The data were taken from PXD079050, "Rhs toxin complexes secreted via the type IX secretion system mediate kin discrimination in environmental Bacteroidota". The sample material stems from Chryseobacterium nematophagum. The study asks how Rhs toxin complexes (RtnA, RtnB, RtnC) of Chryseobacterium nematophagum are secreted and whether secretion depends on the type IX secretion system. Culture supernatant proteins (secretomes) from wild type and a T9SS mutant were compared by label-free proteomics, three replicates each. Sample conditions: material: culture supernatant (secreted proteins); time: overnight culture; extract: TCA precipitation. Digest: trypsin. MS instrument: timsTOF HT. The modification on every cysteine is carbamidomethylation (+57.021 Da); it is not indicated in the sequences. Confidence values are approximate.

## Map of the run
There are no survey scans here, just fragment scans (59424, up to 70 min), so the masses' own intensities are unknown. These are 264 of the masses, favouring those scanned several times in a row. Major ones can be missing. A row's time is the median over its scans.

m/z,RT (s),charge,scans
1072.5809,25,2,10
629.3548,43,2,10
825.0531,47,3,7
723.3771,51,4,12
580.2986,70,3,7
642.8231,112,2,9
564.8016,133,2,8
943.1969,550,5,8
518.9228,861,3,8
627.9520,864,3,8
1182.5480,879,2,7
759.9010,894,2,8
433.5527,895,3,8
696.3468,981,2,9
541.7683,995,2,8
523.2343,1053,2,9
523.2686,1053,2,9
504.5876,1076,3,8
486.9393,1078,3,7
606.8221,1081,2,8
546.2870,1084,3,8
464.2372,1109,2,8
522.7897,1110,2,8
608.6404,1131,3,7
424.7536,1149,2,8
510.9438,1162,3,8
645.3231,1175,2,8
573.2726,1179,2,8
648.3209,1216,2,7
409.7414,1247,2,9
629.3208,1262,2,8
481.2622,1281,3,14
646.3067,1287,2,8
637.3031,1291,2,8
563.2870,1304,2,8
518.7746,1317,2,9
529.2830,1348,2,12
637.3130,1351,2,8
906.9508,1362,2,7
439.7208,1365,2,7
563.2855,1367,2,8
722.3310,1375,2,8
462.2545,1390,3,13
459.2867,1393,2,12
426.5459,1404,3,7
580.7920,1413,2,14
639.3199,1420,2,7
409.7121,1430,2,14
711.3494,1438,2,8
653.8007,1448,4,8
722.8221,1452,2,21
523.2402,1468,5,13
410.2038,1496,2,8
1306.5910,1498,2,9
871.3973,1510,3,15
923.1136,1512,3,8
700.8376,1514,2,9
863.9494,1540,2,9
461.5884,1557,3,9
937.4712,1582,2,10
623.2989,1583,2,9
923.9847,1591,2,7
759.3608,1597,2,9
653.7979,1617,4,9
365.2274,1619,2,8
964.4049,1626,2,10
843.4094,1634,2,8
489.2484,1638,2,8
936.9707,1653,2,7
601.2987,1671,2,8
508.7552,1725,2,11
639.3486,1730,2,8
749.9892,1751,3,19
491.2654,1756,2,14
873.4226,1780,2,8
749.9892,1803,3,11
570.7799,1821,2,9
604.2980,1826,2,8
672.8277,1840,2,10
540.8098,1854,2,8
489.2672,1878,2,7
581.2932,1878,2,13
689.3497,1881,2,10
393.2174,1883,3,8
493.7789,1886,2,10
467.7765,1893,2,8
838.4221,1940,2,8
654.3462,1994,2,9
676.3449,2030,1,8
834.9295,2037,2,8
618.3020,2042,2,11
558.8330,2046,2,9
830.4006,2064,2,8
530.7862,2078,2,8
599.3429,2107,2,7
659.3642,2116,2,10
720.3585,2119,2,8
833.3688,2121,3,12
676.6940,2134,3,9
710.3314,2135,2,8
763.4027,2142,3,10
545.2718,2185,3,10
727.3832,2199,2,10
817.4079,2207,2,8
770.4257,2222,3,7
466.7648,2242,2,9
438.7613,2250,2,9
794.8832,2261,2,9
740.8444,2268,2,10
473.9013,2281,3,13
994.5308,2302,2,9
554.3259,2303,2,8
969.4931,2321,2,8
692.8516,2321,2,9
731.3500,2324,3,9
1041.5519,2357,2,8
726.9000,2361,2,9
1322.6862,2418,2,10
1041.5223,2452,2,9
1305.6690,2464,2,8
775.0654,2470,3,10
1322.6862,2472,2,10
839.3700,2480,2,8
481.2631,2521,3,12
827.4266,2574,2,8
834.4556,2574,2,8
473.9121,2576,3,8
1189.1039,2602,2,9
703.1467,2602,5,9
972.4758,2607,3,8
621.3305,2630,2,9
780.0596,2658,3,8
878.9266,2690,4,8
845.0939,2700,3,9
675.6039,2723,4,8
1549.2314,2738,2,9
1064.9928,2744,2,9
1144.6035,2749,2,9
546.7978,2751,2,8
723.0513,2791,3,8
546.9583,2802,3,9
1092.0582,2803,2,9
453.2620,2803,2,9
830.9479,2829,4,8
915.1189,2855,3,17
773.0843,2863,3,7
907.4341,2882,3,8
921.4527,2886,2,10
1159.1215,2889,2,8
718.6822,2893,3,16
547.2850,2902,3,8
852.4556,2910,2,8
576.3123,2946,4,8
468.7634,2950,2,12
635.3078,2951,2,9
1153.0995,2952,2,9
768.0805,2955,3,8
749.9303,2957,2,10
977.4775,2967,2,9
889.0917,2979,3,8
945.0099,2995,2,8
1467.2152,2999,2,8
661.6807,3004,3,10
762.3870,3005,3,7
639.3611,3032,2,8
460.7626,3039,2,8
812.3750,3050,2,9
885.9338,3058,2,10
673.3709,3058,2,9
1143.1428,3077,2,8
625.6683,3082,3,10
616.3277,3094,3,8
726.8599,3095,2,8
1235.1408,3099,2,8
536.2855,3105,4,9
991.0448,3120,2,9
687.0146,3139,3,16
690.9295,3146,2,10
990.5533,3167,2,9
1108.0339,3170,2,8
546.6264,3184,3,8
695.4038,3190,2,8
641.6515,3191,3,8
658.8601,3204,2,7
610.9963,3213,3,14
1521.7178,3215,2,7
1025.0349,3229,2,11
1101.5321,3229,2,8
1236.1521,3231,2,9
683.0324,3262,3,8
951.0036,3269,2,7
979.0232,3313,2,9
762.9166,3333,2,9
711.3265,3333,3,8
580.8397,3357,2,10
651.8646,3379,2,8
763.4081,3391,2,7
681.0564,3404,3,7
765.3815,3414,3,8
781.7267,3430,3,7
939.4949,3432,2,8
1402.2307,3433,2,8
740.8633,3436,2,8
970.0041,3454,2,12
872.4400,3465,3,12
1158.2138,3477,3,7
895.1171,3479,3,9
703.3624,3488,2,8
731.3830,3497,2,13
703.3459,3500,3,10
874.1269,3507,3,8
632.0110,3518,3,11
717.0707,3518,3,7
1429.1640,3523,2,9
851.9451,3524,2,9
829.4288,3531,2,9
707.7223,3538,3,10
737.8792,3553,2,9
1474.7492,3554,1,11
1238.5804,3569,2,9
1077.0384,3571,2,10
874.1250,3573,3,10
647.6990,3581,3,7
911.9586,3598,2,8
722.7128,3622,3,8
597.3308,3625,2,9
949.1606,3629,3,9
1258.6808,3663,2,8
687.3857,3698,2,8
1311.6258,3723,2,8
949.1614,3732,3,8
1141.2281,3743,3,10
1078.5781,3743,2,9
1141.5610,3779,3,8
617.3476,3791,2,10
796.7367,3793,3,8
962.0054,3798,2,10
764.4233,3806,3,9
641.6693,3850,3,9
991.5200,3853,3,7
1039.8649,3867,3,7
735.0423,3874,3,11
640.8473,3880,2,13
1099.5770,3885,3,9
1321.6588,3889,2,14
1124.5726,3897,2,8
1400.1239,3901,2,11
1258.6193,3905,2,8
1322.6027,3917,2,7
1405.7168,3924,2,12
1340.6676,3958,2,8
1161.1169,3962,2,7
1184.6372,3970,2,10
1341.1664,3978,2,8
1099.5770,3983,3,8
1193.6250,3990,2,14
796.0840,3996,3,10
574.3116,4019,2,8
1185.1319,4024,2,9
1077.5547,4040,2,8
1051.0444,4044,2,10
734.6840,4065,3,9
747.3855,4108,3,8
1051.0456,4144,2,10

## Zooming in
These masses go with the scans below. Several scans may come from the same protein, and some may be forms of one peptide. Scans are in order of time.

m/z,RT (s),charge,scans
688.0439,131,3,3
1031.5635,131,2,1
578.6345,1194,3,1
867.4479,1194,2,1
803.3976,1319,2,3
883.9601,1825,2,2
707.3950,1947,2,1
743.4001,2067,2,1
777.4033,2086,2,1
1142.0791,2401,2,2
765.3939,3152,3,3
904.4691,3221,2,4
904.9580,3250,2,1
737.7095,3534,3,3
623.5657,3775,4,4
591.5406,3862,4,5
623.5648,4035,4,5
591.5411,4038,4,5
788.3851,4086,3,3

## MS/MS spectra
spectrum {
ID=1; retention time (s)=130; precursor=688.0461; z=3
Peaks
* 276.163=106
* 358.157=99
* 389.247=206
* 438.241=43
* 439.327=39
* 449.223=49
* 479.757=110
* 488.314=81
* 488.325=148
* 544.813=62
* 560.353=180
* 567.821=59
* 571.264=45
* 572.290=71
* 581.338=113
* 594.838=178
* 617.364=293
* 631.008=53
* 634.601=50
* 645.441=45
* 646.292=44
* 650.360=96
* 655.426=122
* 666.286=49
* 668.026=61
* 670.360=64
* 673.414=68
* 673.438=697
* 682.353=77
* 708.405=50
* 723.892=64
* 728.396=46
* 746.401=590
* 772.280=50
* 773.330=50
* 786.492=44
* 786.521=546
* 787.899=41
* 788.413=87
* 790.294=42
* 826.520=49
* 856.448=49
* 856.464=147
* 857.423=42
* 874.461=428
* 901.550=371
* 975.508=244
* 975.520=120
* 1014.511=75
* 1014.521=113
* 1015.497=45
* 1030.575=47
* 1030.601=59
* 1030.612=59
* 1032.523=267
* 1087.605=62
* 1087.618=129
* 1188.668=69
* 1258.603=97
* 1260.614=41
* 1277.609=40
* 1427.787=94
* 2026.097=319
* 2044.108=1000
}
Matched peaks:
276.163 → y2
358.157 → int. IDE
389.247 → y3
439.327 → int. IVLI
488.314 → y4
560.353 → b5
572.290 → y10-H2O++
594.838 → b11++
617.364 → y5
645.441 → a6
650.360 → b12-NH3++
655.426 → b6-H2O
673.438 → b6
728.396 → y6-H2O
746.401 → y6
786.521 → b7
787.899 → b14++
856.448 → y7-H2O
857.423 → y7-NH3
874.461 → y7
901.550 → b8
975.508 → y8
1014.521 → y9-H2O
1015.497 → y9-NH3
1030.601 → b9
1032.523 → y9
1087.618 → b10
1188.668 → b11
1258.603 → y11-H2O
Putative peptide: HPIVLIIDEGTQEEVITR
Match confidence: almost certain, 99%

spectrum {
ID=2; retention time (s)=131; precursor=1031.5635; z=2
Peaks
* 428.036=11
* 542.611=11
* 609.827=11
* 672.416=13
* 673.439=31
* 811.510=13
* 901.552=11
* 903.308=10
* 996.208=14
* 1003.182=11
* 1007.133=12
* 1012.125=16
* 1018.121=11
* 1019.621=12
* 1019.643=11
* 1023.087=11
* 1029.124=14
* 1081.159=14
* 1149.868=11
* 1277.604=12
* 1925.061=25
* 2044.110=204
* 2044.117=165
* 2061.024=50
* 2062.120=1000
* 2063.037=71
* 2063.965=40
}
Matched peaks:
673.439 → b6
901.552 → b8
1925.061 → y17
2062.120 → parent
Putative peptide: HPIVLIIDEGTQEEVITR
Match confidence: about even, 60%

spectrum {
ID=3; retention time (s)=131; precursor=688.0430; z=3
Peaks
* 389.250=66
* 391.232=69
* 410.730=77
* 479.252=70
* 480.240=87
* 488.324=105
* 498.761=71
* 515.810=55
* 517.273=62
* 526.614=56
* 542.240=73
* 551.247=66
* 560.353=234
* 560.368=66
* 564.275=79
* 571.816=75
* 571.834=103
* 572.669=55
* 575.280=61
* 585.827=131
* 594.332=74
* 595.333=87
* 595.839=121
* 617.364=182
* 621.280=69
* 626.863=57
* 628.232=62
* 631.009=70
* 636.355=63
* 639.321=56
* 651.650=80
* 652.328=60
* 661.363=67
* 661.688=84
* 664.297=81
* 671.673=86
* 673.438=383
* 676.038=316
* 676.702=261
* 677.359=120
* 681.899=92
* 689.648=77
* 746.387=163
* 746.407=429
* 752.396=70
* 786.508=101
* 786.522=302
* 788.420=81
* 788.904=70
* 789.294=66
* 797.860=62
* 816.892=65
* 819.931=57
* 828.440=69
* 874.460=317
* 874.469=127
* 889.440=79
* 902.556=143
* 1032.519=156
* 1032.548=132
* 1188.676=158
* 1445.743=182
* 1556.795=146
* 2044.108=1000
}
The same precursor as scan 1 and at about the same time. Recurring here: scan 1's b7, b11, y3, y4, y5, y6, y7 and y9.
Matched peaks:
389.250 → y3
479.252 → y8-H2O++
488.324 → y4
515.810 → b9++
560.353 → b5
585.827 → b11-H2O++
617.364 → y5
673.438 → b6
746.407 → y6
786.522 → b7
828.440 → b15-H2O++
874.460 → y7
1032.519 → y9
1188.676 → b11
1445.743 → b13
1556.795 → b14-H2O
Putative peptide: HPIVLIIDEGTQEEVITR
Match confidence: almost certain, 99%

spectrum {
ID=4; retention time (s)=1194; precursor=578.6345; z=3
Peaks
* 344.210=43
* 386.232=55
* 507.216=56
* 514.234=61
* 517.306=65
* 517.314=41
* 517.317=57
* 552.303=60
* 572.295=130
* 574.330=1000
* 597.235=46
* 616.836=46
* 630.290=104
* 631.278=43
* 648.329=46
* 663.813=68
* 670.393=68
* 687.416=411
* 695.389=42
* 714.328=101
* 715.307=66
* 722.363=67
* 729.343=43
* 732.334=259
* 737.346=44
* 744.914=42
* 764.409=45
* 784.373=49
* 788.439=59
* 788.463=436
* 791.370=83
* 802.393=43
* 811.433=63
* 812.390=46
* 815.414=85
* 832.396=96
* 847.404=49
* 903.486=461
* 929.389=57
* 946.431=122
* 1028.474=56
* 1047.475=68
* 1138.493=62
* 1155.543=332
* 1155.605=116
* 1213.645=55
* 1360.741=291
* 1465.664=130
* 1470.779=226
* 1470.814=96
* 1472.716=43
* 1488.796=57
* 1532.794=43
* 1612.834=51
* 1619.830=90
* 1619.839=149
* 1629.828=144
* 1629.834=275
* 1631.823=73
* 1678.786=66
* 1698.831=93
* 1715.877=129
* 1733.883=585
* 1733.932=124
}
Matched peaks:
344.210 → y6++
386.232 → y3-NH3
517.306 → y4
552.303 → y10++
574.330 → y5
616.836 → y11++
631.278 → b5
670.393 → y6-NH3
687.416 → y6
714.328 → b6-H2O
715.307 → b6-NH3
732.334 → b6
744.914 → y13++
788.463 → y7
903.486 → y8
929.389 → b8-NH3
946.431 → b8
1047.475 → b9
1360.741 → y12
1470.779 → y13-H2O
1488.796 → y13
1619.839 → y14
1733.883 → parent
Putative peptide: NMQKETVDTLGNQKK
Match confidence: almost certain, 99%

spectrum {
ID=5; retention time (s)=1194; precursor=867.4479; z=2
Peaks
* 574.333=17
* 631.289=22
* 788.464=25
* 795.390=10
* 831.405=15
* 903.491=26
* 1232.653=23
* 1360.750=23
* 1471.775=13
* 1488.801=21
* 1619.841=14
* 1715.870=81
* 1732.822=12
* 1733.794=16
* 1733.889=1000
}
Same neutral mass as scan 4, at another charge and at about the same time. Recurring here: scan 4's b5, y5, y7, y8, y12, y13 and y14.
Matched peaks:
574.333 → y5
631.289 → b5
788.464 → y7
831.405 → b7
903.491 → y8
1232.653 → y11
1360.750 → y12
1471.775 → y13-NH3
1488.801 → y13
1619.841 → y14
1733.889 → parent
Putative peptide: NMQKETVDTLGNQKK
Match confidence: almost certain, 99%

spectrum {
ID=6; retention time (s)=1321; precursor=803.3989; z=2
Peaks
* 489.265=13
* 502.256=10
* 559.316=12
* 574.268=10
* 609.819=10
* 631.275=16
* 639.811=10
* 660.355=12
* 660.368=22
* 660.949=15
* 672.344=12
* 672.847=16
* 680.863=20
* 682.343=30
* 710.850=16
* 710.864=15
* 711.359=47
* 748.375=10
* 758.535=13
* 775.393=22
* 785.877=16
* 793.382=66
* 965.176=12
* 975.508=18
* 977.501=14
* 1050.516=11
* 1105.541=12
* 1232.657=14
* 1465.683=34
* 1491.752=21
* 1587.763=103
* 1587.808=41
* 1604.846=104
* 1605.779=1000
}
Against scan 5, the neutral mass is about 128.10 Da lighter. Recurring here: scan 5's b5. Shifted by that mass: that scan's y7 to 660.368 (y6 here), y8 to 775.393 (y7 here), y12 to 1232.657 (y11 here), y14 to 1491.752 (y13 here).
Matched peaks:
559.316 → y5
631.275 → b5
660.368 → y6
672.344 → y12-NH3++
672.847 → y12-NH3++ iso1
680.863 → y12++
775.393 → y7
975.508 → y9
1232.657 → y11
1491.752 → y13
Putative peptide: NMQKETVDTLGNQK
Match confidence: highly likely, 90%

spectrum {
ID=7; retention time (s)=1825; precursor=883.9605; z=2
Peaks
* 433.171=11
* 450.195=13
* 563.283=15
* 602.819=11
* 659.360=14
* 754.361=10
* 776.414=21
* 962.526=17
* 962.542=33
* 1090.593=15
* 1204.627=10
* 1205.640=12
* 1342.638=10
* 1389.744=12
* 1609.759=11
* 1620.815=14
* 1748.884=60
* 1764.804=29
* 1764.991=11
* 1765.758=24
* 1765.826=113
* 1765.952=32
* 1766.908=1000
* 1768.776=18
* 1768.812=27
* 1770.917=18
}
Matched peaks:
433.171 → b4-NH3
450.195 → b4
563.283 → b5
602.819 → y10++
659.360 → y11++
754.361 → b13++
776.414 → y13++
962.526 → y8
1090.593 → y9
1204.627 → y10
1205.640 → y10 iso1
1342.638 → b12-H2O
1620.815 → b14
1766.908 → parent
Putative peptide: TNYALNQPDKQSFIK
Match confidence: highly likely, 90%

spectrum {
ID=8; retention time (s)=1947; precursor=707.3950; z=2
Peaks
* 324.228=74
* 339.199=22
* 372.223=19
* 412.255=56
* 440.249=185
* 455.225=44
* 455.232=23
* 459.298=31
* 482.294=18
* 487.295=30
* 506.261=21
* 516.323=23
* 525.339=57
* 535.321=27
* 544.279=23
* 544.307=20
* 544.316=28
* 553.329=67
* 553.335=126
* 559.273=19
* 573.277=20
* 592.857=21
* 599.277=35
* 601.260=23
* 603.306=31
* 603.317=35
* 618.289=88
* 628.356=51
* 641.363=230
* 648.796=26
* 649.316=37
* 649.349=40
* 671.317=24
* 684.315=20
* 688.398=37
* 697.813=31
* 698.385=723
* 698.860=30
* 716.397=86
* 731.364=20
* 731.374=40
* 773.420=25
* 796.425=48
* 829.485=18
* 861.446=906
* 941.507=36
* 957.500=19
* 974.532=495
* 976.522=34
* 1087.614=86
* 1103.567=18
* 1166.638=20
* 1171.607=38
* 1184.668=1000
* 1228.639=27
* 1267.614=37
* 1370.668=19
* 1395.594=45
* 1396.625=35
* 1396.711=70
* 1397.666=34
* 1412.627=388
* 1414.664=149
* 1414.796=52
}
Matched peaks:
324.228 → int. PII
372.223 → y3
412.255 → a5
440.249 → b5
487.295 → int. PIIY
525.339 → a6
535.321 → b6-H2O
544.307 → y5
544.316 → int. PIIYG
553.335 → b6
628.356 → y12++
641.363 → y6
688.398 → a7
698.385 → y7
716.397 → b7
773.420 → b8
861.446 → y8
957.500 → y9-NH3
974.532 → y9
1087.614 → y10
1184.668 → y11
Putative peptide: TGAPIIYGPTAQPK
Match confidence: almost certain, 99%

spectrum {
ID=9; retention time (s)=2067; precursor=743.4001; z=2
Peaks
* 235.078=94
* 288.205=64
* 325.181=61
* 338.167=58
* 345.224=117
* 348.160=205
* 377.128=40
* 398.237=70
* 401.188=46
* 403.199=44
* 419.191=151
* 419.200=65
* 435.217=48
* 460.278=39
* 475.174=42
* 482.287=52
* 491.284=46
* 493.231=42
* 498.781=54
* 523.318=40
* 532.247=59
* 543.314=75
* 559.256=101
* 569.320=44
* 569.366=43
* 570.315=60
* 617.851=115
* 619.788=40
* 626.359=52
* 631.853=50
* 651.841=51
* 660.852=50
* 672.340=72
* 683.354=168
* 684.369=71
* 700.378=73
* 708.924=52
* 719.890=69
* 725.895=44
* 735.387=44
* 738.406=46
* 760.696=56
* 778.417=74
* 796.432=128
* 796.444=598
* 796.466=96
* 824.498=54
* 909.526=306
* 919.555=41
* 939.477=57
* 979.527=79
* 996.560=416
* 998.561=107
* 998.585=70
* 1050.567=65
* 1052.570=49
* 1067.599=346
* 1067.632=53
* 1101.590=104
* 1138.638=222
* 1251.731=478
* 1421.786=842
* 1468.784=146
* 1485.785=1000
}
Matched peaks:
235.078 → b2
288.205 → y2
345.224 → y3
348.160 → b3
401.188 → b4-H2O
403.199 → int. M(ox)IAA
419.200 → b4
482.287 → y4
498.781 → y9++
559.256 → b6-H2O
569.320 → y5
617.851 → y12-NH3++
626.359 → y12++
672.340 → b7-H2O
683.354 → y6
778.417 → y7-H2O
796.444 → y7
909.526 → y8
979.527 → y9-NH3
996.560 → y9
1050.567 → y10-NH3
1067.599 → y10
1138.638 → y11
1251.731 → y12
1485.785 → parent
Putative peptide: SM(ox)IAASILNSHGIR
Match confidence: almost certain, 99%

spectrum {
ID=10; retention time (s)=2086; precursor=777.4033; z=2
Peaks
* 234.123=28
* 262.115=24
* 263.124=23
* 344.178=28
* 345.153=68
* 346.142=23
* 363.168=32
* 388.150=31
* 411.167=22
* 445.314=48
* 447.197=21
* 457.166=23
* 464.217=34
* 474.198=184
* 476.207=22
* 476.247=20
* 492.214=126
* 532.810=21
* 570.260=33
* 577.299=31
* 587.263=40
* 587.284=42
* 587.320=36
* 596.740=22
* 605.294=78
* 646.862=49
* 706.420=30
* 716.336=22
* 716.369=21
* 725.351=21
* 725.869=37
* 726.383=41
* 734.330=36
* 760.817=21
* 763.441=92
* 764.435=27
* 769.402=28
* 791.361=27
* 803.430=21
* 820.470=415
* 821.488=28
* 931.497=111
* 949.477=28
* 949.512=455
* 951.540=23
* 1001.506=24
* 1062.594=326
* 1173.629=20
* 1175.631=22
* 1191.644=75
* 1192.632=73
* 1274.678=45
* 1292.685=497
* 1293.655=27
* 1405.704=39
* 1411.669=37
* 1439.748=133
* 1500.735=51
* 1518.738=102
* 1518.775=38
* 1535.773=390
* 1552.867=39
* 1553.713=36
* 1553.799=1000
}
Matched peaks:
234.123 → a2
262.115 → b2
345.153 → b3-H2O
346.142 → b3-NH3
363.168 → b3
445.314 → y4
464.217 → a4
474.198 → b4-H2O
492.214 → b4
577.299 → a5
587.284 → b5-H2O
587.320 → y11-H2O++
605.294 → b5
706.420 → y6
716.336 → b6-H2O
734.330 → b6
763.441 → y7
791.361 → b7
803.430 → y8-NH3
820.470 → y8
931.497 → y9-H2O
949.512 → y9
1062.594 → y10
1173.629 → y11-H2O
1191.644 → y11
1274.678 → y12-H2O
1292.685 → y12
1439.748 → y13
1553.799 → parent
Putative peptide: NFTEIEGGFNGIKK
Match confidence: almost certain, 99%

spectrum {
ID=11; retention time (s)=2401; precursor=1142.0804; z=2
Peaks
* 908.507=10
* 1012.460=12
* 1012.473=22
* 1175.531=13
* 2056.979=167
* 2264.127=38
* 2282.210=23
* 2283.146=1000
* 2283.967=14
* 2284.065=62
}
Matched peaks:
908.507 → b8
1012.460 → y11
1175.531 → y12
2056.979 → y20
2283.146 → parent
Putative peptide: IIPLNDEITVYPAHGAGSACGK
Match confidence: about even, 60%

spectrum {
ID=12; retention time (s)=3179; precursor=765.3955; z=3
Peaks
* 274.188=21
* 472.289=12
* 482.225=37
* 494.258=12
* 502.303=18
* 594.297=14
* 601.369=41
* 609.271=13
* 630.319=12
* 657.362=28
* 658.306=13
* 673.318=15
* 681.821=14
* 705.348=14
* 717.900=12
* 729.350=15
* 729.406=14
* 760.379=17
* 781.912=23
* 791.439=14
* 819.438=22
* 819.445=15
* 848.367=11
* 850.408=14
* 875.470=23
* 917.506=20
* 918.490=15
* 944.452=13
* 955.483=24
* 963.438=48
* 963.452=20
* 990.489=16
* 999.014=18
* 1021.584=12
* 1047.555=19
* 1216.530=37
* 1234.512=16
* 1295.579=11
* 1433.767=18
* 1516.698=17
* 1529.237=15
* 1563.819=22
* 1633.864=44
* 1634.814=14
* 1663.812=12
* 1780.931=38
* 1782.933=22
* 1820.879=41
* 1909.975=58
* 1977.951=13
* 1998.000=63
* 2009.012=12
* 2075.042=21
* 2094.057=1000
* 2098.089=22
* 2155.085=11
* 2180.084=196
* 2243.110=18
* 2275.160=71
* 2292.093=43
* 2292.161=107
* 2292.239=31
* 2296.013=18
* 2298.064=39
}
Matched peaks:
274.188 → y2
502.303 → y4
601.369 → y5
681.821 → b12-NH3++
781.912 → y13++
955.483 → y16++
990.489 → y17-NH3++
999.014 → y17++
1433.767 → y12
1633.864 → y14
1780.931 → y15
1909.975 → y16
2094.057 → y18
Putative peptide: ISPSEFAEQFKDNSIVLDVR
Match confidence: almost certain, 99%

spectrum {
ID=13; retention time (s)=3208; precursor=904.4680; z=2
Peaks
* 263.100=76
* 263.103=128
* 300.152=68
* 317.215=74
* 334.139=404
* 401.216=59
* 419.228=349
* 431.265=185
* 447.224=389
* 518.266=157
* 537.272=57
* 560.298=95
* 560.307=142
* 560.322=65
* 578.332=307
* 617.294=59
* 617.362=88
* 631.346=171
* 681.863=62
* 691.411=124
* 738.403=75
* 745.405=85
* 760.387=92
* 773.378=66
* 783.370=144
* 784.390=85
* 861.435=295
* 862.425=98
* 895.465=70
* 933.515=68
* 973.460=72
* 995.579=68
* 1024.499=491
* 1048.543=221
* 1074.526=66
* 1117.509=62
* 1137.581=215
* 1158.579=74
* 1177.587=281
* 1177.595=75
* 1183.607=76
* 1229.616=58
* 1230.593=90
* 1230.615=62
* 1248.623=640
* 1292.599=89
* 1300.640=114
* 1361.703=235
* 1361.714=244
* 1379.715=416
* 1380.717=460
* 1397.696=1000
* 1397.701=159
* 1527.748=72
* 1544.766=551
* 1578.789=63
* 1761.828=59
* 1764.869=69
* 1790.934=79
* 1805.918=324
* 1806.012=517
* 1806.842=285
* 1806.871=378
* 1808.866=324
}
Matched peaks:
263.103 → b2
317.215 → y3
334.139 → b3
419.228 → a4
431.265 → y4
447.224 → b4
560.307 → b5
578.332 → y5
631.346 → b6
691.411 → y6
760.387 → b7
895.465 → parent-H2O++
933.515 → y8
1048.543 → y9
1117.509 → b10
1177.587 → y10
1230.593 → b11
1230.615 → y11-H2O
1248.623 → y11
1361.703 → y12
Putative peptide: FDAIIAEDNQIFNIGK
Match confidence: almost certain, 99%
Probable co-eluting peptide: FDFPYLYDESQAIAK, 2+, precursor 903.94. Ions: y6 617.362, b6 783.370, y8 861.435, y9 1024.499, y10 1137.581, y11 1300.640, y12 1397.696, y13 1544.766

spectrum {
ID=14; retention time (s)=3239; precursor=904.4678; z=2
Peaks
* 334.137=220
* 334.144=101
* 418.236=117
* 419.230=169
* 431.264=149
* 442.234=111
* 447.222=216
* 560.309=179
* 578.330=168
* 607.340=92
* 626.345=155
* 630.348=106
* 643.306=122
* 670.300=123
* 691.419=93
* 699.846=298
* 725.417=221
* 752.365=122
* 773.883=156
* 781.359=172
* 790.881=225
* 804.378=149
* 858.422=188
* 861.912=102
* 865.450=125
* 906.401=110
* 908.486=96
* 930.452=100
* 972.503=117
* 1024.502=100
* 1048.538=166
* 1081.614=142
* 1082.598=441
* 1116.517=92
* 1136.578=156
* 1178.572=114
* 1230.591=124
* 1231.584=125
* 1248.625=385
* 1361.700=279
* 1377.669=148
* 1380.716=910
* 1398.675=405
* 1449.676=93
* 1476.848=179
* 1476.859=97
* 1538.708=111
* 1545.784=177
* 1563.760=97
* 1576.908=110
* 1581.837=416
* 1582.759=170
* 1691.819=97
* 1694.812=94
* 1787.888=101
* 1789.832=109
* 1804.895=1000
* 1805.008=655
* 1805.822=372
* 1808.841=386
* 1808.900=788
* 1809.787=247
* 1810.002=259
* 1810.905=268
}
The same precursor as scan 13. The peaks in common include that scan's b5, b11, y4, y5, y6, y9, y11 and y12.
Matched peaks:
334.137 → b3
419.230 → a4
431.264 → y4
447.222 → b4
560.309 → b5
578.330 → y5
691.419 → y6
1048.538 → y9
1230.591 → b11
1231.584 → y11-NH3
1248.625 → y11
1361.700 → y12
1377.669 → b12
Putative peptide: FDAIIAEDNQIFNIGK
Match confidence: highly likely, 90%

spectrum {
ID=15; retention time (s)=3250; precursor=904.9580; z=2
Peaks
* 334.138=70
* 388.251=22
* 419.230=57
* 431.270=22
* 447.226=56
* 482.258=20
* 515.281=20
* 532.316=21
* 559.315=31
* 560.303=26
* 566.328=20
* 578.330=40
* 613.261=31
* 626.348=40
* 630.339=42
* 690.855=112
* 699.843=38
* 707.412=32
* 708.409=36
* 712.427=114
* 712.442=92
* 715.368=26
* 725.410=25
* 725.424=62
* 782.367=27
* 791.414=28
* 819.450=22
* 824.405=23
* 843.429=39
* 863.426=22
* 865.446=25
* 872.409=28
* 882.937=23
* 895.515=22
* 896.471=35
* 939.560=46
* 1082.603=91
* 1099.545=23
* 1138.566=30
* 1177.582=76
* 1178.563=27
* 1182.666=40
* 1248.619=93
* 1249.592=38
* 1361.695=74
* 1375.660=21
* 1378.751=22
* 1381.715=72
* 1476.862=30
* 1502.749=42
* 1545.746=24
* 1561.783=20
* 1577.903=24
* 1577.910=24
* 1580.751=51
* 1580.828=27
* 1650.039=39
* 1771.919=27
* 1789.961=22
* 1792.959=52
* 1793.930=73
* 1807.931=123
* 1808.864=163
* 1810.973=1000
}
Matched peaks:
334.138 → b3
419.230 → a4
447.226 → b4
560.303 → b5
578.330 → y5
1177.582 → y10
1248.619 → y11
1361.695 → y12
Putative peptide: FDAIIAEDNQIFNIGK selected as M+1
Match confidence: about even, 60%

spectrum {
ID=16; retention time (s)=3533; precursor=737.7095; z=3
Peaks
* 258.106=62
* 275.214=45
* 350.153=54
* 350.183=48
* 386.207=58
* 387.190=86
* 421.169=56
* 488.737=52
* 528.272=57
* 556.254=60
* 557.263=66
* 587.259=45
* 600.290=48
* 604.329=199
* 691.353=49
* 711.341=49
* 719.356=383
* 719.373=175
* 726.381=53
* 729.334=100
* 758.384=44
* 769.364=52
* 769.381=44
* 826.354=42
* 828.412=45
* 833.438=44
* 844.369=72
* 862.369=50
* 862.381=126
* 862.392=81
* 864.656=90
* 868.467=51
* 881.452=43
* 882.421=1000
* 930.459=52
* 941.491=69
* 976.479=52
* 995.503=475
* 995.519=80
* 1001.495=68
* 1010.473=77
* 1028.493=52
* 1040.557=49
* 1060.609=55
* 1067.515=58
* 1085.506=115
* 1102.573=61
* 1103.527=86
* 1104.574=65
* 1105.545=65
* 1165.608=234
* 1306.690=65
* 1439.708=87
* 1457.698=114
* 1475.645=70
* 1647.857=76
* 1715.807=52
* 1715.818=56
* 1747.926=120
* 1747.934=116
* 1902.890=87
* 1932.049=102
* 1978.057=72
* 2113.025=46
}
Matched peaks:
258.106 → b3-H2O
386.207 → y3-H2O
387.190 → y3-NH3
604.329 → y5
719.356 → y6
729.334 → b7-H2O
844.369 → b8-H2O
862.381 → b8
882.421 → y7
995.503 → y8
1028.493 → b10-H2O
1085.506 → b11-H2O
1103.527 → b11
1165.608 → y10
Putative peptide: STSLTQEDLAGILYDSLQEK
Match confidence: highly likely, 90%

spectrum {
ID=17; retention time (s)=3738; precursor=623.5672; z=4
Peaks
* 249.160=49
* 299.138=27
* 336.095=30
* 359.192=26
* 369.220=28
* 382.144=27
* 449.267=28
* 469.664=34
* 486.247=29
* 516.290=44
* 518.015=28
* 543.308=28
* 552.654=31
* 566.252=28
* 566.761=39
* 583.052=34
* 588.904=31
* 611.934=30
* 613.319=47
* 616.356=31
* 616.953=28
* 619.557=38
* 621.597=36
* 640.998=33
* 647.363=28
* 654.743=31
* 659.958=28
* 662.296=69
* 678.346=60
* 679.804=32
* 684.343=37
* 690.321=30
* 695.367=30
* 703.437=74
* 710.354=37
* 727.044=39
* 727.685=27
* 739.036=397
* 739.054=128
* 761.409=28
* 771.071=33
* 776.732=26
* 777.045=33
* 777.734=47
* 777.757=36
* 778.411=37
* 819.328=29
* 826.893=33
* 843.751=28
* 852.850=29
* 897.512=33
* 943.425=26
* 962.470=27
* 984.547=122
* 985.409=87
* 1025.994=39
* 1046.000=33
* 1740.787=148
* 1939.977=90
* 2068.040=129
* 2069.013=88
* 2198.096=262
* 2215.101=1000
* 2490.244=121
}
Matched peaks:
249.160 → a2
449.267 → y8++
613.319 → y16+++
703.437 → y6
739.036 → y19+++
776.732 → y20+++
897.512 → y8
984.547 → y9
1025.994 → y18-NH3++
2068.040 → y18
2198.096 → y19-NH3
2215.101 → y19
Putative peptide: YIFETHFHADFVSGHLDLSKK
Match confidence: highly likely, 90%

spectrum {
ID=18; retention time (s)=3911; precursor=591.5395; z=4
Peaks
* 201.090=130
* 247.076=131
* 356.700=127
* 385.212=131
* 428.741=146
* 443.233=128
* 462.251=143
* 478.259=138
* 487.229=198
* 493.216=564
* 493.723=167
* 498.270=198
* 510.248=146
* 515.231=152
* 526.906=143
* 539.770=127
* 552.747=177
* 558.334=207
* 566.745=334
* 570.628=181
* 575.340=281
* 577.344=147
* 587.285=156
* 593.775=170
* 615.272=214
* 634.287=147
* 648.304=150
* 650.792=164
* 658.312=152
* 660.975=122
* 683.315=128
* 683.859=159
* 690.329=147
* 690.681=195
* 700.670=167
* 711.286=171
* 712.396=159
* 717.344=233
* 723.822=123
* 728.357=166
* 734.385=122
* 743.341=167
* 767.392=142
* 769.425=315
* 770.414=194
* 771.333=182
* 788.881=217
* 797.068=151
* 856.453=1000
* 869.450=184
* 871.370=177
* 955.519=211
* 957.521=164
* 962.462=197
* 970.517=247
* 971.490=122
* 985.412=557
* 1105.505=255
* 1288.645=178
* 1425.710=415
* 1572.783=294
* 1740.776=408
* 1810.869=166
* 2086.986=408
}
Compared with scan 17, this peptide measures about 128.11 Da lighter. Shifted by that mass, divided by the ion's charge: that scan's y6 to 575.340 (y5 here), y8++ to 385.212 (y7++ here), y9 to 856.453 (y8 here), y16+++ to 570.628 (y15+++ here), y19 to 2086.986 (y18 here).
Matched peaks:
356.700 → y6++
385.212 → y7++
462.251 → y4
478.259 → y9++
570.628 → y15+++
575.340 → y5
587.285 → parent-NH3++++
712.396 → y6
769.425 → y7
856.453 → y8
955.519 → y9
1288.645 → y12
1425.710 → y13
1572.783 → y14
1810.869 → y16
2086.986 → y18
Putative peptide: YIFETHFHADFVSGHLDLSK
Match confidence: almost certain, 99%

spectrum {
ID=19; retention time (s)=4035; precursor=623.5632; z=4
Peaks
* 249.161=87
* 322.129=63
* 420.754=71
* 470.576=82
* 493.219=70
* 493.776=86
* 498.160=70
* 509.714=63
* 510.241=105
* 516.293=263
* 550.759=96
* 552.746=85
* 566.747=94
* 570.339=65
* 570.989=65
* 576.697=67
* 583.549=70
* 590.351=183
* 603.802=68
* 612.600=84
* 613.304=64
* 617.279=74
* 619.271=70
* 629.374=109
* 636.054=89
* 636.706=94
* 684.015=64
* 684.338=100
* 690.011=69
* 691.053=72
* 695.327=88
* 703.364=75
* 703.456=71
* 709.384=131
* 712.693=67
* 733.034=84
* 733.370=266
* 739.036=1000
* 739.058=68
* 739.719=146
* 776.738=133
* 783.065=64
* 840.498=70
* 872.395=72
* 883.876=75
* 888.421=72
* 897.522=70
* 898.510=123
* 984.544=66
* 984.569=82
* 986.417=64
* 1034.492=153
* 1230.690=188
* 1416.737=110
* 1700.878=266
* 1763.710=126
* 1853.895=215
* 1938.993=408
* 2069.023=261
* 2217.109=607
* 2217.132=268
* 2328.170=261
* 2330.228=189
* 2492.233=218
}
Same precursor as scan 17, but 5 min later. Shared peaks include that scan's y8, y9, y19+++ and y20+++.
Matched peaks:
249.161 → a2
420.754 → y7++
590.351 → y5
690.011 → y18+++
739.036 → y19+++
776.738 → y20+++
840.498 → y7
897.522 → y8
984.544 → y9
1230.690 → y11
1416.737 → y13
1700.878 → y15
1938.993 → y17
2328.170 → y20
Putative peptide: YIFETHFHADFVSGHLDLSKK
Match confidence: almost certain, 99%

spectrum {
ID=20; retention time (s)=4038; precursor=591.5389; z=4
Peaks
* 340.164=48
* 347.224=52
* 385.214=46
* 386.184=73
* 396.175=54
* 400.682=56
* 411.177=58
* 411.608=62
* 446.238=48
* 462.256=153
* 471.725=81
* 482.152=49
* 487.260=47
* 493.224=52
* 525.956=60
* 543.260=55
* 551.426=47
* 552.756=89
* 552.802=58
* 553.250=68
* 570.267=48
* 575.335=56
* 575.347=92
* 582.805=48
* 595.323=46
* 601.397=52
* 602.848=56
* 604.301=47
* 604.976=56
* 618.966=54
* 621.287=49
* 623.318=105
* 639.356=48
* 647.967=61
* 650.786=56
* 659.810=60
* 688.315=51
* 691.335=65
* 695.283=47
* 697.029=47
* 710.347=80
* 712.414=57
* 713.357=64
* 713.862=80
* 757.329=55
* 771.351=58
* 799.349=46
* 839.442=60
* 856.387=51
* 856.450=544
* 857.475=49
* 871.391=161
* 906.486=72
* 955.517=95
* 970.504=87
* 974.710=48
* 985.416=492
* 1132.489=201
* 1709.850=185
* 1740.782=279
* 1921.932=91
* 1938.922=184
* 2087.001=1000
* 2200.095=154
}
The same precursor as scan 18, but 2 min later. Recurring here: that scan's y4, y5, y7++, y8, y9 and y18.
Matched peaks:
347.224 → y3
385.214 → y7++
386.184 → int. THF
462.256 → y4
575.335 → y5
604.301 → y16+++
713.357 → y13++
713.862 → y13++ iso1
856.450 → y8
955.517 → y9
1709.850 → y15
1921.932 → y17-H2O
2087.001 → y18
2200.095 → y19
Putative peptide: YIFETHFHADFVSGHLDLSK
Match confidence: almost certain, 99%

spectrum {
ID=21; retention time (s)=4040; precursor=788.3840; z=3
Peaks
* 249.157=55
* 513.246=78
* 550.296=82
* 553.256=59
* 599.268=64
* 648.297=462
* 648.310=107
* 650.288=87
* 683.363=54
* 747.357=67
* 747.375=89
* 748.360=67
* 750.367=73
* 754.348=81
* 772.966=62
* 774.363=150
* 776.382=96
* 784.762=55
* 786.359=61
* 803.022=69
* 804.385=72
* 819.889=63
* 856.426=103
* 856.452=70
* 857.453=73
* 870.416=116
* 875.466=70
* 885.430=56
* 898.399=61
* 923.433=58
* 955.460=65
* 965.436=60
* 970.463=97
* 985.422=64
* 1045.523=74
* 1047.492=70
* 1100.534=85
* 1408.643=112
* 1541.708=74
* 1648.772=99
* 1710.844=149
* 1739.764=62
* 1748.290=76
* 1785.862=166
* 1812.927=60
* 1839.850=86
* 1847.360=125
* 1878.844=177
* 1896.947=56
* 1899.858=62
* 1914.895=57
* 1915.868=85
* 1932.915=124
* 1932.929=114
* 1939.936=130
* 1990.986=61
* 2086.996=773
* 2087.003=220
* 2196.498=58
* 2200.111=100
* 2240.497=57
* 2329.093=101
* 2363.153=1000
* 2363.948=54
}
The same neutral mass as scan 20, in a different charge state and at about the same time. Shared peaks include scan 20's y8, y18 and y19.
Matched peaks:
249.157 → a2
553.256 → b4
754.348 → b12++
856.452 → y8
857.453 → y8 iso1
970.463 → y17++
1100.534 → y19++
1408.643 → b11
1939.936 → y17
2086.996 → y18
2200.111 → y19
2363.153 → parent
Putative peptide: YIFETHFHADFVSGHLDLSK
Match confidence: highly likely, 90%

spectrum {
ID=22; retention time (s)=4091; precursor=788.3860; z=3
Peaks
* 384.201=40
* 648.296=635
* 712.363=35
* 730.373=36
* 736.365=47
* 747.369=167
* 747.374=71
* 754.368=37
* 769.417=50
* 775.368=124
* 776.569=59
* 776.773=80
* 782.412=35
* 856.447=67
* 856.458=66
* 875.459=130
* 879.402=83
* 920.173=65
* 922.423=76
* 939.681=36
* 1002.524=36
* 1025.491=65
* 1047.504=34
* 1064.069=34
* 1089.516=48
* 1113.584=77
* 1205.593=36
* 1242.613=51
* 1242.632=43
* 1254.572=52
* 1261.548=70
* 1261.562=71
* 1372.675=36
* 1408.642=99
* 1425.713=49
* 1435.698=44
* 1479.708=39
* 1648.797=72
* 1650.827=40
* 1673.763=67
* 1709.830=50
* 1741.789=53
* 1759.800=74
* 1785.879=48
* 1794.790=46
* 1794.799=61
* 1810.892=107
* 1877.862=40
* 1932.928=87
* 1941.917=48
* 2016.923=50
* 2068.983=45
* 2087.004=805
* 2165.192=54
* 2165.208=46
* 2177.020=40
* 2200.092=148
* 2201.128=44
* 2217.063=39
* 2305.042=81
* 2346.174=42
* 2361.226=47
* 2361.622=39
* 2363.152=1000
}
Same precursor as scan 21. Recurring here: scan 21's b11, y8, y18 and y19.
Matched peaks:
754.368 → b12++
769.417 → y7
856.458 → y8
1261.562 → b10
1408.642 → b11
1425.713 → y13
1709.830 → y15
1810.892 → y16
2016.923 → b17
2068.983 → y18-H2O
2087.004 → y18
2200.092 → y19
2217.063 → b19
2363.152 → parent
Putative peptide: YIFETHFHADFVSGHLDLSK
Match confidence: almost certain, 99%

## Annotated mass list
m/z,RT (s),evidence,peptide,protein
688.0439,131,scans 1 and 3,HPIVLIIDEGTQEEVITR,MBL fold metallo-hydrolase (A0A3M7LD35)
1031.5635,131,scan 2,HPIVLIIDEGTQEEVITR (uncertain),"MBL fold metallo-hydrolase (A0A3M7LD35), if the peptide is right"
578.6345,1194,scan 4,NMQKETVDTLGNQKK,MBL fold metallo-hydrolase (A0A3M7LD35)
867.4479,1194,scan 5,NMQKETVDTLGNQKK,MBL fold metallo-hydrolase (A0A3M7LD35)
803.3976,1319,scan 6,NMQKETVDTLGNQK,MBL fold metallo-hydrolase (A0A3M7LD35)
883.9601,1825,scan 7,TNYALNQPDKQSFIK,MBL fold metallo-hydrolase (A0A3M7LD35)
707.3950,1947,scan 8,TGAPIIYGPTAQPK,MBL fold metallo-hydrolase (A0A3M7LD35)
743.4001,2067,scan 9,SM(ox)IAASILNSHGIR,MBL fold metallo-hydrolase (A0A3M7LD35)
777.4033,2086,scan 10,NFTEIEGGFNGIKK,MBL fold metallo-hydrolase (A0A3M7LD35)
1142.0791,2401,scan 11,IIPLNDEITVYPAHGAGSACGK (uncertain),"MBL fold metallo-hydrolase (A0A3M7LD35), if the peptide is right"
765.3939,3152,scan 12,ISPSEFAEQFKDNSIVLDVR,MBL fold metallo-hydrolase (A0A3M7LD35)
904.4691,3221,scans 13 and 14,FDAIIAEDNQIFNIGK,MBL fold metallo-hydrolase (A0A3M7LD35)
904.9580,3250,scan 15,FDAIIAEDNQIFNIGK selected as M+1 (uncertain),"MBL fold metallo-hydrolase (A0A3M7LD35), if the peptide is right"
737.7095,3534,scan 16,STSLTQEDLAGILYDSLQEK,MBL fold metallo-hydrolase (A0A3M7LD35)
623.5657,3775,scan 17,YIFETHFHADFVSGHLDLSKK,MBL fold metallo-hydrolase (A0A3M7LD35)
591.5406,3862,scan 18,YIFETHFHADFVSGHLDLSK,MBL fold metallo-hydrolase (A0A3M7LD35)
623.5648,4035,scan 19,YIFETHFHADFVSGHLDLSKK,MBL fold metallo-hydrolase (A0A3M7LD35)
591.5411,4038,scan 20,YIFETHFHADFVSGHLDLSK,MBL fold metallo-hydrolase (A0A3M7LD35)
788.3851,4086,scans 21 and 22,YIFETHFHADFVSGHLDLSK,MBL fold metallo-hydrolase (A0A3M7LD35)

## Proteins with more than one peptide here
- Scans 1, 3, 4, 5, 6, 7, 8, 9, 10, 12, 13, 14, 16, 17, 18, 19, 20, 21 and 22: 12 peptides of MBL fold metallo-hydrolase (D1632_01375, A0A3M7LD35). These scans cover residues 49-99, 149-168, 191-220, 313-330, 363-382 and 426-453 of its 469 residues. Scans 2, 11 and 15 may belong here too.